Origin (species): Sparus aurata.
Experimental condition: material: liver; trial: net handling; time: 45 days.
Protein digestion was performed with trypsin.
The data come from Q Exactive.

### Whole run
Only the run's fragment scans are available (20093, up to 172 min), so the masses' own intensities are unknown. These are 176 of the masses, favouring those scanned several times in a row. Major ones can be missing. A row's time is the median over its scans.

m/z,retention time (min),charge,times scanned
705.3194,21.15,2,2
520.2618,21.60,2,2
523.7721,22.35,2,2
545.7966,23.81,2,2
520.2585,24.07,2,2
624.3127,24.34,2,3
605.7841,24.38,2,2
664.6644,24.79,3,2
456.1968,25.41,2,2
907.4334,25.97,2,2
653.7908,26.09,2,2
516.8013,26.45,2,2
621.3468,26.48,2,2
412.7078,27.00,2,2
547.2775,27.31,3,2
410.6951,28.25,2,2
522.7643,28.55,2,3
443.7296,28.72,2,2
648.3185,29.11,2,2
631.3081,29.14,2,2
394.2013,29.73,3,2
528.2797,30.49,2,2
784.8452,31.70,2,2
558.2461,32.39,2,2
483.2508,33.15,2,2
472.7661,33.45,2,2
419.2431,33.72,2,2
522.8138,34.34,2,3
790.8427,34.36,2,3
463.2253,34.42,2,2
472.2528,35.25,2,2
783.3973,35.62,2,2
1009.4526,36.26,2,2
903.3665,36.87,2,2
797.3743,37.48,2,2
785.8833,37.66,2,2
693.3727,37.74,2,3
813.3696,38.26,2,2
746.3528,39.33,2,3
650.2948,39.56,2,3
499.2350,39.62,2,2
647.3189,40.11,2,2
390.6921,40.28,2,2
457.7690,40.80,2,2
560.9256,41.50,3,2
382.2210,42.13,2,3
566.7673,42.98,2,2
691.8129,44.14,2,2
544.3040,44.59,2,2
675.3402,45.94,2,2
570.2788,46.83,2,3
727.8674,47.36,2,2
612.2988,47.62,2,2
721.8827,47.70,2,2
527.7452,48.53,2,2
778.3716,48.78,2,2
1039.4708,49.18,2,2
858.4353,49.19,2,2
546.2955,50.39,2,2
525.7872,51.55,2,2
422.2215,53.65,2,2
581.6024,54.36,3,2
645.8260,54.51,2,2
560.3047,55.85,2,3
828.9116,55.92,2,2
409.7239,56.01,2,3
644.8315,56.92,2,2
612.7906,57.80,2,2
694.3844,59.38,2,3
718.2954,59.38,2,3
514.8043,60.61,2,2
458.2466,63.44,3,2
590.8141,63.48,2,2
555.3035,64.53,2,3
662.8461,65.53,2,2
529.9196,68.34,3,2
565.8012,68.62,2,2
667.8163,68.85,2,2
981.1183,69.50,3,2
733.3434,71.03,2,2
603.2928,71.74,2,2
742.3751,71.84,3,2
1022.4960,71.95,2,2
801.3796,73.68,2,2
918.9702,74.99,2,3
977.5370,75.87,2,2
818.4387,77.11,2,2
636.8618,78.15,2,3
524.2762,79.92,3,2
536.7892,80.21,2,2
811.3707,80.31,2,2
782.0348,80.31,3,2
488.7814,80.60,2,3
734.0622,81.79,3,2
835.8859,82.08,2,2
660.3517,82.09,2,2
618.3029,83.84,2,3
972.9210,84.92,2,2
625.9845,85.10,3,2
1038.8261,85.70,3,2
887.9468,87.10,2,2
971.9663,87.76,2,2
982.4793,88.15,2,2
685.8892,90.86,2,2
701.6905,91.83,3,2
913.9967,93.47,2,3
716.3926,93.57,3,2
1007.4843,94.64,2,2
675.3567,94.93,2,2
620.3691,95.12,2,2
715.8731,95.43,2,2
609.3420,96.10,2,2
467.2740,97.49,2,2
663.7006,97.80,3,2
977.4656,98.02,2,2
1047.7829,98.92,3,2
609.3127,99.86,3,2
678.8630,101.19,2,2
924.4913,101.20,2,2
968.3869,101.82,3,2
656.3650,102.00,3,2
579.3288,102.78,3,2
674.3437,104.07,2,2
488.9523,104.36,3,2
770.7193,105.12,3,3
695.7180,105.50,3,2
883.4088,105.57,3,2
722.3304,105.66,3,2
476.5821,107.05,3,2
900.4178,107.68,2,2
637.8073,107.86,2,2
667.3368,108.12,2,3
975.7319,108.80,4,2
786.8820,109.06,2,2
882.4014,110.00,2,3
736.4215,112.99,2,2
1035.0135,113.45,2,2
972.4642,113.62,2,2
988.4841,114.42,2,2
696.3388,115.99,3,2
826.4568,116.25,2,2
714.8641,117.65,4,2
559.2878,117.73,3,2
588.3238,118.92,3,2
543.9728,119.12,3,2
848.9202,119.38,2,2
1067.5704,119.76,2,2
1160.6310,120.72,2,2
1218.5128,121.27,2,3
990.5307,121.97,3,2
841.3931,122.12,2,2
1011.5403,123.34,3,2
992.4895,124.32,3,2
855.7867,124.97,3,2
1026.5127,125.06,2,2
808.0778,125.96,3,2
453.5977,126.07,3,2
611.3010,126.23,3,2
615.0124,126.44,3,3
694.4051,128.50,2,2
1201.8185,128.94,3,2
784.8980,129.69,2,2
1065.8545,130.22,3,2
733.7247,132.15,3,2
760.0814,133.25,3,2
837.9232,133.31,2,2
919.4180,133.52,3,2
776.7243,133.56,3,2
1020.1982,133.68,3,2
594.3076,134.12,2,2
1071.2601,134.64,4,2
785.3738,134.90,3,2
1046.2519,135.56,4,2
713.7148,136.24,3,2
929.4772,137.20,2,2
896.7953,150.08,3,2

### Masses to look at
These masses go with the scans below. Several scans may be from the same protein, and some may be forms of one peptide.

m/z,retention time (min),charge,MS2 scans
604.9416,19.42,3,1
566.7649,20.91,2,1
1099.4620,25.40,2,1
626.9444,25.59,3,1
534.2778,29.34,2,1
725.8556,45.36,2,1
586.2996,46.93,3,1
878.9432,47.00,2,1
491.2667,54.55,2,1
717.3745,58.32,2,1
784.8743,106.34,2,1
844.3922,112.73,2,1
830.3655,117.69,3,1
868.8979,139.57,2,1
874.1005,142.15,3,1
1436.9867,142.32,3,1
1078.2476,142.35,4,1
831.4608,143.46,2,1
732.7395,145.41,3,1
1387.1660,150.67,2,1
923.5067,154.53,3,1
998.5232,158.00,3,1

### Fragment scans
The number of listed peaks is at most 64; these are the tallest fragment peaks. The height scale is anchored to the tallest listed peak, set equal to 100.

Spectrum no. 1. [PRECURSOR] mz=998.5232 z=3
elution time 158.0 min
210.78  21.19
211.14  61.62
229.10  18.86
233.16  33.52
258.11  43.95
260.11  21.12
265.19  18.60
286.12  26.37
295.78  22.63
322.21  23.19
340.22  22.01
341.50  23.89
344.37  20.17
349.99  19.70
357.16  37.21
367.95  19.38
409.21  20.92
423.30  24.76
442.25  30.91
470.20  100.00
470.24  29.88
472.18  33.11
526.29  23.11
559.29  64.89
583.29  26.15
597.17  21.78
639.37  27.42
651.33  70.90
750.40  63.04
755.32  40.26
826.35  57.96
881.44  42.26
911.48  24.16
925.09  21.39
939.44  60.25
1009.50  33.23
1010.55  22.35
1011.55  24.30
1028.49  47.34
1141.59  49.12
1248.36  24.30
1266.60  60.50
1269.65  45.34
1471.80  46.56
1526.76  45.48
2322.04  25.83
Marked peaks: [(559.29, "y6"), (1028.49, "y10"), (911.48, "b8"), (1010.55, "b9"), (1141.59, "b10"), (1269.65, "b11"), (1526.76, "b13"), (233.16, "a2"), (260.11, "internal-MGA"), (286.12, "internal-PMG"), (357.16, "internal-PMGA"), (409.21, "internal-PPDV"), (423.30, "internal-IVLP"), (470.20, "internal-PAWD"), (651.33, "internal-PPDVLE"), (1011.55, "b9 13C")]
Best hit: FLPPDVLEVMQQEP(ox)IVLPAWDPMGALA at M+1
Reliability: low, 60%

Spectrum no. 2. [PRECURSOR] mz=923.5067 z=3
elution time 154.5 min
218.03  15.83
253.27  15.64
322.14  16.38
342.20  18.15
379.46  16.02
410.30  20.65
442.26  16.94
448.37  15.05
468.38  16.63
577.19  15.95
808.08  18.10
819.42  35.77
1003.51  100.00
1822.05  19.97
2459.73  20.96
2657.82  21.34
Marked peaks: [(819.42, "y7"), (1003.51, "y9"), (342.20, "b3")]
Best hit: LIDLVDITLPLMVDTLPSPFGEEIK
Reliability: low, 60%

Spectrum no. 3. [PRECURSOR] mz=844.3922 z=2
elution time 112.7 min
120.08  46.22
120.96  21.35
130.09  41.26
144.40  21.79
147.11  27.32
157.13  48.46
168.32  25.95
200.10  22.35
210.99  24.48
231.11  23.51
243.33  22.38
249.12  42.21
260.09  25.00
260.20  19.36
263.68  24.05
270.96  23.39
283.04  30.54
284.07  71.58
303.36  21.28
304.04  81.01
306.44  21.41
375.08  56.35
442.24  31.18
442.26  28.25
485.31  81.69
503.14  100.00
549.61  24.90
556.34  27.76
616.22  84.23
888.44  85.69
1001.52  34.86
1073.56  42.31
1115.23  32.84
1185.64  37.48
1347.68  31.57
Marked peaks: [(147.11, "y1"), (260.20, "y2"), (888.44, "y8"), (1001.52, "y9"), (1185.64, "y11"), (304.04, "b2"), (375.08, "b3"), (503.14, "b4"), (616.22, "b5"), (130.09, "y1-NH3"), (200.10, "internal-AQ")]
Best hit: C(pyrocam)C(cam)AQLALGNDNEVLK
Reliability: fairly high, 90%

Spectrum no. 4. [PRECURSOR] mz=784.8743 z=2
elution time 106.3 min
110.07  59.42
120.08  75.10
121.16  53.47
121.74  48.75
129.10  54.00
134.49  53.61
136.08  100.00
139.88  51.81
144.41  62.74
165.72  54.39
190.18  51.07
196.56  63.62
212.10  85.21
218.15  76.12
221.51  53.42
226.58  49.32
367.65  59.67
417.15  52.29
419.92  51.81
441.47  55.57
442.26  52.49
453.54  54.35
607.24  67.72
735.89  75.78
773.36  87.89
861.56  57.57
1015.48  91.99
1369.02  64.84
Marked peaks: [(218.15, "y2"), (773.36, "y6"), (1015.48, "y8"), (212.10, "b2"), (129.10, "y1-H2O"), (120.08, "Imm-F"), (136.08, "Imm-Y")]
Best hit: NPDQVELYNFMAK
Reliability: fairly high, 90%

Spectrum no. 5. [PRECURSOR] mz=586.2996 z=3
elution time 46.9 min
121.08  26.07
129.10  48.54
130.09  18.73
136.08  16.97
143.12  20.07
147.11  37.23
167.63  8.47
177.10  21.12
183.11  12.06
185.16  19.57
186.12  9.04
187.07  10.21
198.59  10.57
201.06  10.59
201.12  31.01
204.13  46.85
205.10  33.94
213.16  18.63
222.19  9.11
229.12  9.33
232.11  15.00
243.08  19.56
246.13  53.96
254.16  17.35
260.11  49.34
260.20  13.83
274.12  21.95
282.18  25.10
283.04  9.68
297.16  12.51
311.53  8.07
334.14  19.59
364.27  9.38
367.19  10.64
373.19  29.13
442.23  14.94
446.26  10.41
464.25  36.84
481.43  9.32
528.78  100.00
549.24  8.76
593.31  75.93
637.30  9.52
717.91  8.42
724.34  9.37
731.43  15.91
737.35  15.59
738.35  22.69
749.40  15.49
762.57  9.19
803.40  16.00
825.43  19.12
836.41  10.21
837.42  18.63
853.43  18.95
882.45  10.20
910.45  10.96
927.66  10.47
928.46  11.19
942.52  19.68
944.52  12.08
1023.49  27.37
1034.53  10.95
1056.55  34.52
Marked peaks: [(147.11, "y1"), (204.13, "y2"), (367.19, "y3"), (464.25, "y4"), (803.40, "y7"), (1056.55, "y9"), (528.78, "y9++"), (749.40, "y13++"), (260.11, "b2"), (373.19, "b3"), (129.10, "y1-H2O"), (130.09, "y1-NH3"), (186.12, "y2-H2O"), (232.11, "a2"), (593.31, "internal-PRPQN"), (136.08, "Imm-Y")]
Best hit: VC(cam)LVNDPRPQNPYGK
Reliability: high, 99%

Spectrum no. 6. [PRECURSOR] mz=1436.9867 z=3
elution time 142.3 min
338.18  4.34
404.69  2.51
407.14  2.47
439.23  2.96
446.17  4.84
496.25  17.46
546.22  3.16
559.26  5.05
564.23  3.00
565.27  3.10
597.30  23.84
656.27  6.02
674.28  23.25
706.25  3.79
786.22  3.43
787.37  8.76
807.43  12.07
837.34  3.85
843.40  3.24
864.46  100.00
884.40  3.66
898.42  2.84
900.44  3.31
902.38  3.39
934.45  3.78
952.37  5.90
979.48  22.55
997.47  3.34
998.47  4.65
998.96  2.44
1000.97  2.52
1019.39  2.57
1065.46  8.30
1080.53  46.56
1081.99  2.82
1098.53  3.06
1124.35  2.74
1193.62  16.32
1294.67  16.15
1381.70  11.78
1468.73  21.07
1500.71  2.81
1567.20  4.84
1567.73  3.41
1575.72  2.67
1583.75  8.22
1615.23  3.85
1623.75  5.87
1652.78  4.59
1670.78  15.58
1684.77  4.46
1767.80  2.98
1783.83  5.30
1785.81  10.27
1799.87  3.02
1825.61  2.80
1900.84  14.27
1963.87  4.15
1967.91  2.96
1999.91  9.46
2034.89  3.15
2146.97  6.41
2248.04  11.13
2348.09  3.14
Marked peaks: [(338.18, "y2"), (439.23, "y3"), (496.25, "y4"), (597.30, "y5"), (807.43, "y7"), (864.46, "y8"), (979.48, "y9"), (1080.53, "y10"), (1193.62, "y11"), (1294.67, "y12"), (1381.70, "y13"), (1468.73, "y14"), (1583.75, "y15"), (1670.78, "y16"), (1785.81, "y17"), (1900.84, "y18"), (1999.91, "y19"), (2146.97, "y20"), (2248.04, "y21"), (564.23, "b5"), (837.34, "b7"), (952.37, "b8"), (1065.46, "b9"), (1081.99, "b19++"), (1615.23, "b29++"), (1652.78, "y16-H2O"), (1767.80, "y17-H2O"), (884.40, "y17-H2O++"), (546.22, "b5-H2O"), (706.25, "b6-H2O"), (446.17, "internal-PSTC(cam)"), (559.26, "internal-PSTC(cam)L"), (674.28, "internal-PSTC(cam)LD")]
Best hit: YDPSTC(cam)LDILNNGHSFQVTFVDDSDSSTLTDGPITGTYR
Reliability: high, 99%

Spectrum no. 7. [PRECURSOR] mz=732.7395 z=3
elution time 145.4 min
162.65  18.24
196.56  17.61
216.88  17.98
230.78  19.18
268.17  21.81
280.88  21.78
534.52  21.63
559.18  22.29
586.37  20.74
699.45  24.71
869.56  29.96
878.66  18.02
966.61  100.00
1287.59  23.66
Marked peaks: [(586.37, "y5"), (699.45, "y6"), (869.56, "y8"), (966.61, "y9"), (268.17, "internal-PGL")]
Best hit: LTLQEDLTNMAPGLIIQAVR
Reliability: low, 60%

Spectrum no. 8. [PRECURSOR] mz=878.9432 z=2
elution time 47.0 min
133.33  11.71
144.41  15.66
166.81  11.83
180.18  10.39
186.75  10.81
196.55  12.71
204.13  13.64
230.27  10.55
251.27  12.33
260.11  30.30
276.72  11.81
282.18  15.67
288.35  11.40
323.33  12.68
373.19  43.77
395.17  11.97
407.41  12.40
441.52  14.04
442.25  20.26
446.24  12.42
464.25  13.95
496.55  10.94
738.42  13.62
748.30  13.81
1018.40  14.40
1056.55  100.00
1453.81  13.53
The same neutral mass as scan 5, in a different charge state and at about the same time. Recurring here: scan 5's b2, b3, y2, y4 and y9.
Marked peaks: [(204.13, "y2"), (464.25, "y4"), (1056.55, "y9"), (260.11, "b2"), (373.19, "b3"), (446.24, "y4-H2O")]
Best hit: VC(cam)LVNDPRPQNPYGK
Reliability: fairly high, 90%

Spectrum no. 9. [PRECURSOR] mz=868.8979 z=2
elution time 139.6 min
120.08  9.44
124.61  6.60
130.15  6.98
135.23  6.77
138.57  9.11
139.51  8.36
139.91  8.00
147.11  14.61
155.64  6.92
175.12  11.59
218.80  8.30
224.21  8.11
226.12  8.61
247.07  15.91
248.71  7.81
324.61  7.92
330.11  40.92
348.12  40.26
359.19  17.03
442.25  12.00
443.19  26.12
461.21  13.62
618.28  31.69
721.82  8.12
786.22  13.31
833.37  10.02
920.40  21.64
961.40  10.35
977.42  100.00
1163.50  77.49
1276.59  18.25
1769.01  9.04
Marked peaks: [(175.12, "y1"), (618.28, "y4"), (833.37, "y7"), (920.40, "y8"), (977.42, "y9"), (1163.50, "y10"), (1276.59, "y11"), (247.07, "b2"), (348.12, "b3"), (461.21, "b4"), (330.11, "b3-H2O"), (443.19, "b4-H2O")]
Best hit: DMTLLWGSGSAPC(cam)WR
Reliability: high, 99%

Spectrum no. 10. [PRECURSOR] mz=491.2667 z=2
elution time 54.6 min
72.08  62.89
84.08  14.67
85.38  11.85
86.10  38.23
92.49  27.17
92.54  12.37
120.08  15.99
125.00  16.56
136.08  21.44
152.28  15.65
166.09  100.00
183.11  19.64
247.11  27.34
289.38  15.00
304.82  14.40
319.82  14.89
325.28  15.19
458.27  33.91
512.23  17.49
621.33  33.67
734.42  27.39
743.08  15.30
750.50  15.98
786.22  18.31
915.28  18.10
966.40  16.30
Marked peaks: [(458.27, "b4"), (621.33, "b5"), (183.11, "b2-H2O"), (86.10, "Imm-L/I"), (136.08, "Imm-Y")]
Best hit: ISRTYWR
Reliability: medium, 80%

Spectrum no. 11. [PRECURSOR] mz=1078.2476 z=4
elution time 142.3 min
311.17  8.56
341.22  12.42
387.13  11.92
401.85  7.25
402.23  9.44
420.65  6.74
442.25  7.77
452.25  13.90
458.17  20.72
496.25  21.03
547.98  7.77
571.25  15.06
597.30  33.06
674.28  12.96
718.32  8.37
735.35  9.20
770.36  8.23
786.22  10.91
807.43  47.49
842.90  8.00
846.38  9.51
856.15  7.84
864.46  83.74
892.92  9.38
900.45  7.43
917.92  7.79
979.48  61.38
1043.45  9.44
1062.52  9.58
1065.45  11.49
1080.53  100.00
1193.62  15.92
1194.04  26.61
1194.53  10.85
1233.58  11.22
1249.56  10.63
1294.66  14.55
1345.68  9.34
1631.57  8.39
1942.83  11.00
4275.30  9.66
Marked peaks: [(496.25, "y4"), (597.30, "y5"), (807.43, "y7"), (864.46, "y8"), (979.48, "y9"), (1080.53, "y10"), (1193.62, "y11"), (1294.66, "y12"), (1065.45, "b9"), (1062.52, "y10-H2O"), (341.22, "internal-ILN"), (674.28, "internal-PSTC(cam)LD")]
Best hit: YDPSTC(cam)LDILNNGHSFQVTFVDDSDSSTLTDGPITGTYR at M+1
Reliability: medium, 80%
Other possibilities: YDPSTC(cam)LDILNN(deam)GHSFQVTFVDDSDSSTLTDGPITGTYR, very low, 5%

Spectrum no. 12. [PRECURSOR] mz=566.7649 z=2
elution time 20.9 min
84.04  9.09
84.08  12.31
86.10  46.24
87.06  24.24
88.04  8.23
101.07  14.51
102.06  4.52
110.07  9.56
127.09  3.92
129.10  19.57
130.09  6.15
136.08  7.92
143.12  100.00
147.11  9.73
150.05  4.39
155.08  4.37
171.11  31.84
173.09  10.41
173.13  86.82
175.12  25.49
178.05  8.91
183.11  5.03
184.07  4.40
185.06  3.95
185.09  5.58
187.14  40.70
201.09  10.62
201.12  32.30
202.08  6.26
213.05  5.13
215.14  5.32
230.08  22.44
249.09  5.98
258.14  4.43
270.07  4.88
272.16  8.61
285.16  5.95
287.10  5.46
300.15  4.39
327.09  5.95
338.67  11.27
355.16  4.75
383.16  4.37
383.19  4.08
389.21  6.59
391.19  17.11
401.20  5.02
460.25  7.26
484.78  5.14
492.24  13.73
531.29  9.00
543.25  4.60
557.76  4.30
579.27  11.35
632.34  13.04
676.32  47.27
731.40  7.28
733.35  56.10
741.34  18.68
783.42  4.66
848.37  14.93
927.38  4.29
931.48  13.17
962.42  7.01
Marked peaks: [(175.12, "y1"), (391.19, "y3"), (492.24, "y4"), (579.27, "y5"), (676.32, "y6"), (338.67, "y6++"), (733.35, "y7"), (848.37, "y8"), (962.42, "y9"), (171.11, "b2"), (285.16, "b3"), (383.16, "b4-NH3"), (143.12, "a2"), (557.76, "precursor-H2O++"), (127.09, "internal-GP-CO"), (155.08, "internal-GP"), (185.09, "internal-PS"), (202.08, "internal-ND-CO"), (230.08, "internal-ND"), (287.10, "internal-NDG"), (86.10, "Imm-L/I"), (87.06, "Imm-N"), (88.04, "Imm-D")]
Best hit: GLNDGPSTTDR
Reliability: high, 99%
Apparently also in the isolation window: TVAEVTAANQK/2 at m/z 566.30, with y1 147.11, b2 201.12, b3 272.16, y3 389.21, b4 401.20, y4 460.25, y5 531.29, y6 632.34, y7 731.40, y9 931.48

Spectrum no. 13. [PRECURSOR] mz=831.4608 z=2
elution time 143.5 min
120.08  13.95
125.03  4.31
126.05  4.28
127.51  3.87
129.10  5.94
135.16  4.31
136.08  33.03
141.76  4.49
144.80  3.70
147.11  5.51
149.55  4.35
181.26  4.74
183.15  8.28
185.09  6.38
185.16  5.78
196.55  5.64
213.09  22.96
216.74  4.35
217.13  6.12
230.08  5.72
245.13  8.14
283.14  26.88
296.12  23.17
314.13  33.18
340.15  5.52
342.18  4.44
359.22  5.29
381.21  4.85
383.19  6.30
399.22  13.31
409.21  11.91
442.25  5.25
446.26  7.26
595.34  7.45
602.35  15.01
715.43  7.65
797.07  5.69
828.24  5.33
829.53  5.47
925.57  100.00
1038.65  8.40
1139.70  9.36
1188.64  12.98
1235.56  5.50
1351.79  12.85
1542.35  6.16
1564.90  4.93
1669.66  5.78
Marked peaks: [(147.11, "y1"), (446.26, "y4"), (602.35, "y6"), (715.43, "y7"), (925.57, "y9"), (1038.65, "y10"), (1139.70, "y11"), (1351.79, "y13"), (129.10, "y1-H2O"), (283.14, "a2"), (185.09, "internal-PD-CO"), (213.09, "internal-PD"), (217.13, "internal-FP-CO"), (245.13, "internal-FP"), (296.12, "internal-PDT-H2O"), (314.13, "internal-PDT"), (399.22, "internal-VDAL"), (595.34, "internal-PLIGVD"), (120.08, "Imm-F"), (136.08, "Imm-Y")]
Best hit: YFPDTIPLIGVDALK
Reliability: high, 99%

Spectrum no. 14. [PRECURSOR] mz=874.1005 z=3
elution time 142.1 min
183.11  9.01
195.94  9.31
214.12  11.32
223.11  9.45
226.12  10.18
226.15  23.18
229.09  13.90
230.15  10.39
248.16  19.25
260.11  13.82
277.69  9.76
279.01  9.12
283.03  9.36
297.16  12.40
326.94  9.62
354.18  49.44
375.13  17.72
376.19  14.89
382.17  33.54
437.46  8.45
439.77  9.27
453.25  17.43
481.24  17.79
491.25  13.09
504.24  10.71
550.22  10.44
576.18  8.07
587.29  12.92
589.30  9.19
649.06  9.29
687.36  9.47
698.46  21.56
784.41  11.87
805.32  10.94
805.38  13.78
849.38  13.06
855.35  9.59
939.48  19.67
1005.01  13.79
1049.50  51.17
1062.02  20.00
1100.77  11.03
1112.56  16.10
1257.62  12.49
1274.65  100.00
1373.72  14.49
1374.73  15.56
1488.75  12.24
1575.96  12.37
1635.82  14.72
Marked peaks: [(248.16, "y2"), (491.25, "y4"), (805.38, "y6"), (1049.50, "y8"), (589.30, "y9++"), (1274.65, "y10"), (1373.72, "y11"), (687.36, "y11++"), (1488.75, "y12"), (1635.82, "y13"), (1062.02, "y18++"), (230.15, "y2-H2O"), (1257.62, "y10-NH3"), (382.17, "b5-NH3"), (481.24, "b6-NH3"), (214.12, "internal-NV"), (226.15, "internal-PK"), (229.09, "internal-GGN"), (260.11, "internal-MGA"), (375.13, "internal-DMGA"), (376.19, "internal-LFD"), (784.41, "internal-PKPFWQ"), (1374.73, "y11 13C")]
Best hit: GLGGNVDMGALFDVPKPFWQNETK
Reliability: fairly high, 90%

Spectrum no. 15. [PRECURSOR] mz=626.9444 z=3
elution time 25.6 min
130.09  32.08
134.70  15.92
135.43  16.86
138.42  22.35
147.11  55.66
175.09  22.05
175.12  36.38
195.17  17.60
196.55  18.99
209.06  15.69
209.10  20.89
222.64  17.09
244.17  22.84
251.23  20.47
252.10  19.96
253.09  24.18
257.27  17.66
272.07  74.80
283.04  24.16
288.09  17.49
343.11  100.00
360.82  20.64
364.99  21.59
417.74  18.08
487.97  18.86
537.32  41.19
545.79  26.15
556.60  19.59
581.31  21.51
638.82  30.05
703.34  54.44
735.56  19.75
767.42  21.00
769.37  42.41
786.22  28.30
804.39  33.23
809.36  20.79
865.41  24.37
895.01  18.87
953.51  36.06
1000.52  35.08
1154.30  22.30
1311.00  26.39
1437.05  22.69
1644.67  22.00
Marked peaks: [(147.11, "y1"), (244.17, "y2"), (537.32, "y4"), (953.51, "y8"), (545.79, "y9++"), (581.31, "y10++"), (638.82, "y11++"), (703.34, "y12++"), (804.39, "y14++"), (272.07, "b2"), (343.11, "b3"), (130.09, "y1-NH3"), (209.10, "internal-AH")]
Best hit: (pyro)-QC(cam)AMEDAHSSELHRPK
Reliability: high, 99%

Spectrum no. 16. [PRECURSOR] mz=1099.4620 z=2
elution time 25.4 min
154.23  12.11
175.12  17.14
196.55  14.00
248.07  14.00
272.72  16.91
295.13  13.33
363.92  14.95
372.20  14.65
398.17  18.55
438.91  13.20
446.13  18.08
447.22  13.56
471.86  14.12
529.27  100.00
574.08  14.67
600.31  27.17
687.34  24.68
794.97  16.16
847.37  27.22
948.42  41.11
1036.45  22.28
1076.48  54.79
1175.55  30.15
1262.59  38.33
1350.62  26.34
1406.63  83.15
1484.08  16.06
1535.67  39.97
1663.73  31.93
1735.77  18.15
Marked peaks: [(175.12, "y1"), (529.27, "y5"), (600.31, "y6"), (687.34, "y7"), (847.37, "y8"), (948.42, "y9"), (1076.48, "y10"), (1175.55, "y11"), (1262.59, "y12"), (1406.63, "y14"), (1535.67, "y15"), (1663.73, "y17"), (248.07, "b2"), (446.13, "b4-H2O")]
Best hit: SC(cam)SEAGAEGSSVQTC(cam)SAPAGER
Reliability: high, 99%

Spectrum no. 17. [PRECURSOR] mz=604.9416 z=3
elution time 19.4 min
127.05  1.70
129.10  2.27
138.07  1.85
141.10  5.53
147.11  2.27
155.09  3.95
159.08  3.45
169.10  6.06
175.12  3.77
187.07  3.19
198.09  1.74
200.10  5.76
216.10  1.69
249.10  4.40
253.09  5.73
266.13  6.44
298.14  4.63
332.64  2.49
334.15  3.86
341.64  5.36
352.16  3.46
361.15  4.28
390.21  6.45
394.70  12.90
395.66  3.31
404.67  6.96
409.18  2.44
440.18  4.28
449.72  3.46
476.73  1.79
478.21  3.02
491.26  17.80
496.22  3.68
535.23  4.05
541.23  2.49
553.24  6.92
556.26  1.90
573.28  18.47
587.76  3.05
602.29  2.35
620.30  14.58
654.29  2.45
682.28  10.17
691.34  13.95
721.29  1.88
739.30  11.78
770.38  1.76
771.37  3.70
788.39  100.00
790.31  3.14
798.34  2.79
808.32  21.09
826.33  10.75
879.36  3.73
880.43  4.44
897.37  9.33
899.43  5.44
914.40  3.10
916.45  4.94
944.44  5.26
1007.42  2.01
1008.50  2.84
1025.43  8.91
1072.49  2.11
Marked peaks: [(175.12, "y1"), (390.21, "y4"), (491.26, "y5"), (620.30, "y6"), (691.34, "y7"), (788.39, "y8"), (394.70, "y8++"), (916.45, "y9"), (253.09, "b2"), (127.05, "b2++"), (352.16, "b3"), (409.18, "b4"), (496.22, "b5"), (553.24, "b6"), (682.28, "b7"), (341.64, "b7++"), (739.30, "b8"), (826.33, "b9"), (897.37, "b10"), (1025.43, "b11"), (602.29, "y6-H2O"), (770.38, "y8-H2O"), (771.37, "y8-NH3"), (899.43, "y9-NH3"), (449.72, "y9-H2O++"), (334.15, "b3-H2O"), (478.21, "b5-H2O"), (535.23, "b6-H2O"), (332.64, "b7-H2O++"), (721.29, "b8-H2O"), (361.15, "b8-H2O++"), (808.32, "b9-H2O"), (404.67, "b9-H2O++"), (879.36, "b10-H2O"), (440.18, "b10-H2O++"), (1007.42, "b11-H2O"), (654.29, "a7"), (798.34, "a9"), (141.10, "internal-PA-CO"), (159.08, "internal-SA"), (169.10, "internal-PA"), (187.07, "internal-GE"), (198.09, "internal-GSA-H2O"), (200.10, "internal-AQ"), (216.10, "internal-GSA"), (298.14, "internal-PAE")]
Best hit: HDVGSGEGSAQPAETGSAR
Reliability: high, 99%

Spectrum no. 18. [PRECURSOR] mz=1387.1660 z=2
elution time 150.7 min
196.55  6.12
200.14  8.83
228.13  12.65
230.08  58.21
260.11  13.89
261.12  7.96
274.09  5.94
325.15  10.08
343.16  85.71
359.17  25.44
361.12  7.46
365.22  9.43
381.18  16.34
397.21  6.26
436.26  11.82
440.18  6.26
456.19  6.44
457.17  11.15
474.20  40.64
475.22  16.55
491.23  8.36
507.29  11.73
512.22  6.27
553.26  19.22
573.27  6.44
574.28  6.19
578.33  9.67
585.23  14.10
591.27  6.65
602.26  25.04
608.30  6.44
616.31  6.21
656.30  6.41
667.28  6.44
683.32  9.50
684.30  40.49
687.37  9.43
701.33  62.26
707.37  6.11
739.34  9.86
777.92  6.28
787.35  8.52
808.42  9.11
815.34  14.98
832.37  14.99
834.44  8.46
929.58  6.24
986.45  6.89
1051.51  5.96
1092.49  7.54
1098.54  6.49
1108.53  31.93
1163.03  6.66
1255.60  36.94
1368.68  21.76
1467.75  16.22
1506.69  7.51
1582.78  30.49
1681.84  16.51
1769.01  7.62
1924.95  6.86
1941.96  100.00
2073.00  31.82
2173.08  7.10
Marked peaks: [(365.22, "y3"), (436.26, "y4"), (507.29, "y5"), (578.33, "y6"), (707.37, "y7"), (808.42, "y8"), (1051.51, "y10"), (1108.53, "y11"), (1255.60, "y12"), (1368.68, "y13"), (1467.75, "y14"), (1582.78, "y15"), (1681.84, "y16"), (1941.96, "y18"), (2073.00, "y19"), (230.08, "b2"), (343.16, "b3"), (474.20, "b4"), (602.26, "b5"), (701.33, "b6"), (832.37, "b7"), (1092.49, "b9"), (200.14, "y2-H2O"), (325.15, "b3-H2O"), (456.19, "b4-H2O"), (457.17, "b4-NH3"), (585.23, "b5-NH3"), (683.32, "b6-H2O"), (684.30, "b6-NH3"), (815.34, "b7-NH3"), (228.13, "internal-NL"), (260.11, "internal-MQ"), (261.12, "internal-PY"), (359.17, "internal-NLM"), (475.22, "internal-PYVD"), (491.23, "internal-VMPY"), (687.37, "internal-PYVDVL")]
Best hit: DNLMQVMPYVDVLFGNETEAAAFAK
Reliability: high, 99%

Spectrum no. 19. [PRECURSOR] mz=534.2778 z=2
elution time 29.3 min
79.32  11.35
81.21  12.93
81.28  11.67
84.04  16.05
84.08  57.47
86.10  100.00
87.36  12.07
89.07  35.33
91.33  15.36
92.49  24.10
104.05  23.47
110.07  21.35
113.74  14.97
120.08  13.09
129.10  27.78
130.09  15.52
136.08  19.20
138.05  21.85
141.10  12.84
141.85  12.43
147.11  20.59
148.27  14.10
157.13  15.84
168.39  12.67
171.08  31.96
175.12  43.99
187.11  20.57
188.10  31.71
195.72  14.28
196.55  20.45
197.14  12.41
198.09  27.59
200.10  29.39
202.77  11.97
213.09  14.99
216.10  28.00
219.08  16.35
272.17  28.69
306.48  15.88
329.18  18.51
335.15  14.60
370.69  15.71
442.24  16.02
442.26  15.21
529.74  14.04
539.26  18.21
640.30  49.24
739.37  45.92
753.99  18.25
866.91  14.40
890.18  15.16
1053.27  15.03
Marked peaks: [(175.12, "y1"), (539.26, "y4"), (640.30, "y5"), (739.37, "y6"), (216.10, "b2"), (329.18, "b3"), (198.09, "b2-H2O"), (188.10, "a2"), (86.10, "Imm-L/I"), (136.08, "Imm-Y")]
Best hit: NTIVTSYNR
Reliability: fairly high, 85%

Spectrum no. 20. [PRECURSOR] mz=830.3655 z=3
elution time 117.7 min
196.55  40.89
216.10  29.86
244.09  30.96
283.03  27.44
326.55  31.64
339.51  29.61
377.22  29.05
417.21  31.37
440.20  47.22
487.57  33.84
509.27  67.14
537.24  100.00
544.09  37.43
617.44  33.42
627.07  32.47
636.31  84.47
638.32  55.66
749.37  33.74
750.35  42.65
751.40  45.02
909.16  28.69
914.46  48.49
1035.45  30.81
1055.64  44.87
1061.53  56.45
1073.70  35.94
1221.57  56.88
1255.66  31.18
Marked peaks: [(509.27, "y4"), (638.32, "y5"), (751.40, "y6"), (914.46, "y7"), (1061.53, "y8"), (1221.57, "y9"), (537.24, "b5"), (636.31, "b6"), (750.35, "b7"), (440.20, "b8++"), (216.10, "internal-SQ"), (244.09, "internal-NE")]
Best hit: HGDNIVNESC(cam)AAC(cam)FYLESQFK
Reliability: high, 99%

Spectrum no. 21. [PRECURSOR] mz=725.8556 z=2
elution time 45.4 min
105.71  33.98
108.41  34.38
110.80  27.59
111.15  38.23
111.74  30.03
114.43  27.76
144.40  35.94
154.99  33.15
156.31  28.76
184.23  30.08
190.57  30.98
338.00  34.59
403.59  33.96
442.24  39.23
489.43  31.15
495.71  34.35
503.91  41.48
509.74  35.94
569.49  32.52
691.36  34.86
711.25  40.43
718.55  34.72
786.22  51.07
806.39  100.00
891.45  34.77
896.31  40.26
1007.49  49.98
Marked peaks: none
Best hit: no reliable match

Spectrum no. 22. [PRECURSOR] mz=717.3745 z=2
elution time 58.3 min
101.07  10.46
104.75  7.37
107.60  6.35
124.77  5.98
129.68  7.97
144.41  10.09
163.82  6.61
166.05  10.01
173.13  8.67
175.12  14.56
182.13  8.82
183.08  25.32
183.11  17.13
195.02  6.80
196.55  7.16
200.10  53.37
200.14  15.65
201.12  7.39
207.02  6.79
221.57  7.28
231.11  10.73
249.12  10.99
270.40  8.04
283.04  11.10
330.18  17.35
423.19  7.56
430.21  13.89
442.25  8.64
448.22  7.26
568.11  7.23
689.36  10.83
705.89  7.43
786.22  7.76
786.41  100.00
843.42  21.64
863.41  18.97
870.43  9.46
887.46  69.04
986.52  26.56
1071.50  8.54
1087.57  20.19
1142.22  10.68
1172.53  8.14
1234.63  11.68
Marked peaks: [(175.12, "y1"), (689.36, "y6"), (786.41, "y7"), (887.46, "y8"), (986.52, "y9"), (1087.57, "y10"), (1234.63, "y11"), (200.10, "b2"), (448.22, "b4"), (870.43, "y8-NH3"), (183.08, "b2-NH3"), (430.21, "b4-H2O"), (173.13, "internal-TV-CO"), (183.11, "internal-TV-H2O"), (201.12, "internal-TV"), (231.11, "internal-FT-H2O"), (249.12, "internal-FT"), (101.07, "Imm-Q")]
Best hit: AQFTVTPGSEQIR
Reliability: high, 99%

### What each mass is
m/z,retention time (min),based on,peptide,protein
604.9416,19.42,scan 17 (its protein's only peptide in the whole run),HDVGSGEGSAQPAETGSAR,IARS2 (rests on one peptide)
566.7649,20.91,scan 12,GLNDGPSTTDR,MARS1
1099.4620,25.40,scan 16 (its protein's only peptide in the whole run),SC(cam)SEAGAEGSSVQTC(cam)SAPAGER,serpinf2a (rests on one peptide)
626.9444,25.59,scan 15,(pyro)-QC(cam)AMEDAHSSELHRPK,UBA5
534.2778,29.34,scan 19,NTIVTSYNR,a variant or close relative of ACO2
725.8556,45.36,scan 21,unlabelled,-
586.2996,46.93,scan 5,VC(cam)LVNDPRPQNPYGK,BLMH
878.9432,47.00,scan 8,VC(cam)LVNDPRPQNPYGK,BLMH
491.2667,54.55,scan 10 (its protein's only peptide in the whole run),ISRTYWR (uncertain),"KIF7, if the peptide is right (rests on one peptide)"
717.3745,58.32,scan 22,AQFTVTPGSEQIR,ACO2
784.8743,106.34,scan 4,NPDQVELYNFMAK,MARS1
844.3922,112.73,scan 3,C(pyrocam)C(cam)AQLALGNDNEVLK,GOT2
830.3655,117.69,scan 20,HGDNIVNESC(cam)AAC(cam)FYLESQFK,Glutathione S-transferase rho (A0A671U4W1)
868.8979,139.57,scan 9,DMTLLWGSGSAPC(cam)WR,Glutathione S-transferase rho (A0A671U4W1)
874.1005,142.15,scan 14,GLGGNVDMGALFDVPKPFWQNETK,phosphoenolpyruvate carboxykinase (GTP) (A0A671VLK4)
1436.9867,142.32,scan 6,YDPSTC(cam)LDILNNGHSFQVTFVDDSDSSTLTDGPITGTYR,Carbonic anhydrase (A0A671WE83)
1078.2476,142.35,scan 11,YDPSTC(cam)LDILNNGHSFQVTFVDDSDSSTLTDGPITGTYR at M+1 (uncertain),Carbonic anhydrase (A0A671WE83)
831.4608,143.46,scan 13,YFPDTIPLIGVDALK,KMO
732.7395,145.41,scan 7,LTLQEDLTNMAPGLIIQAVR (uncertain),"ERLIN2, if the peptide is right"
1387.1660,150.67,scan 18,DNLMQVMPYVDVLFGNETEAAAFAK,ADK
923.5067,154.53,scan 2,LIDLVDITLPLMVDTLPSPFGEEIK (uncertain),"ASAH1, if the peptide is right"
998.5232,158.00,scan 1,FLPPDVLEVMQQEP(ox)IVLPAWDPMGALA at M+1 (uncertain),"BLMH, if the peptide is right"

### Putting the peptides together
- Scans 4 and 12: 2 peptides of Methionine--tRNA ligase, cytoplasmic (MARS1, A0A671Y775). These scans cover residues 245-255 and 544-556 of its 931 residues.
- Scans 9 and 20: 2 peptides of Glutathione S-transferase rho (LOC115578778, A0A671U4W1). These scans cover residues 4-18 and 62-82 of its 226 residues.
- Scans 19 and 22: 2 peptides of Aconitate hydratase, mitochondrial (ACO2, A0A671U1I2) or of its close relatives.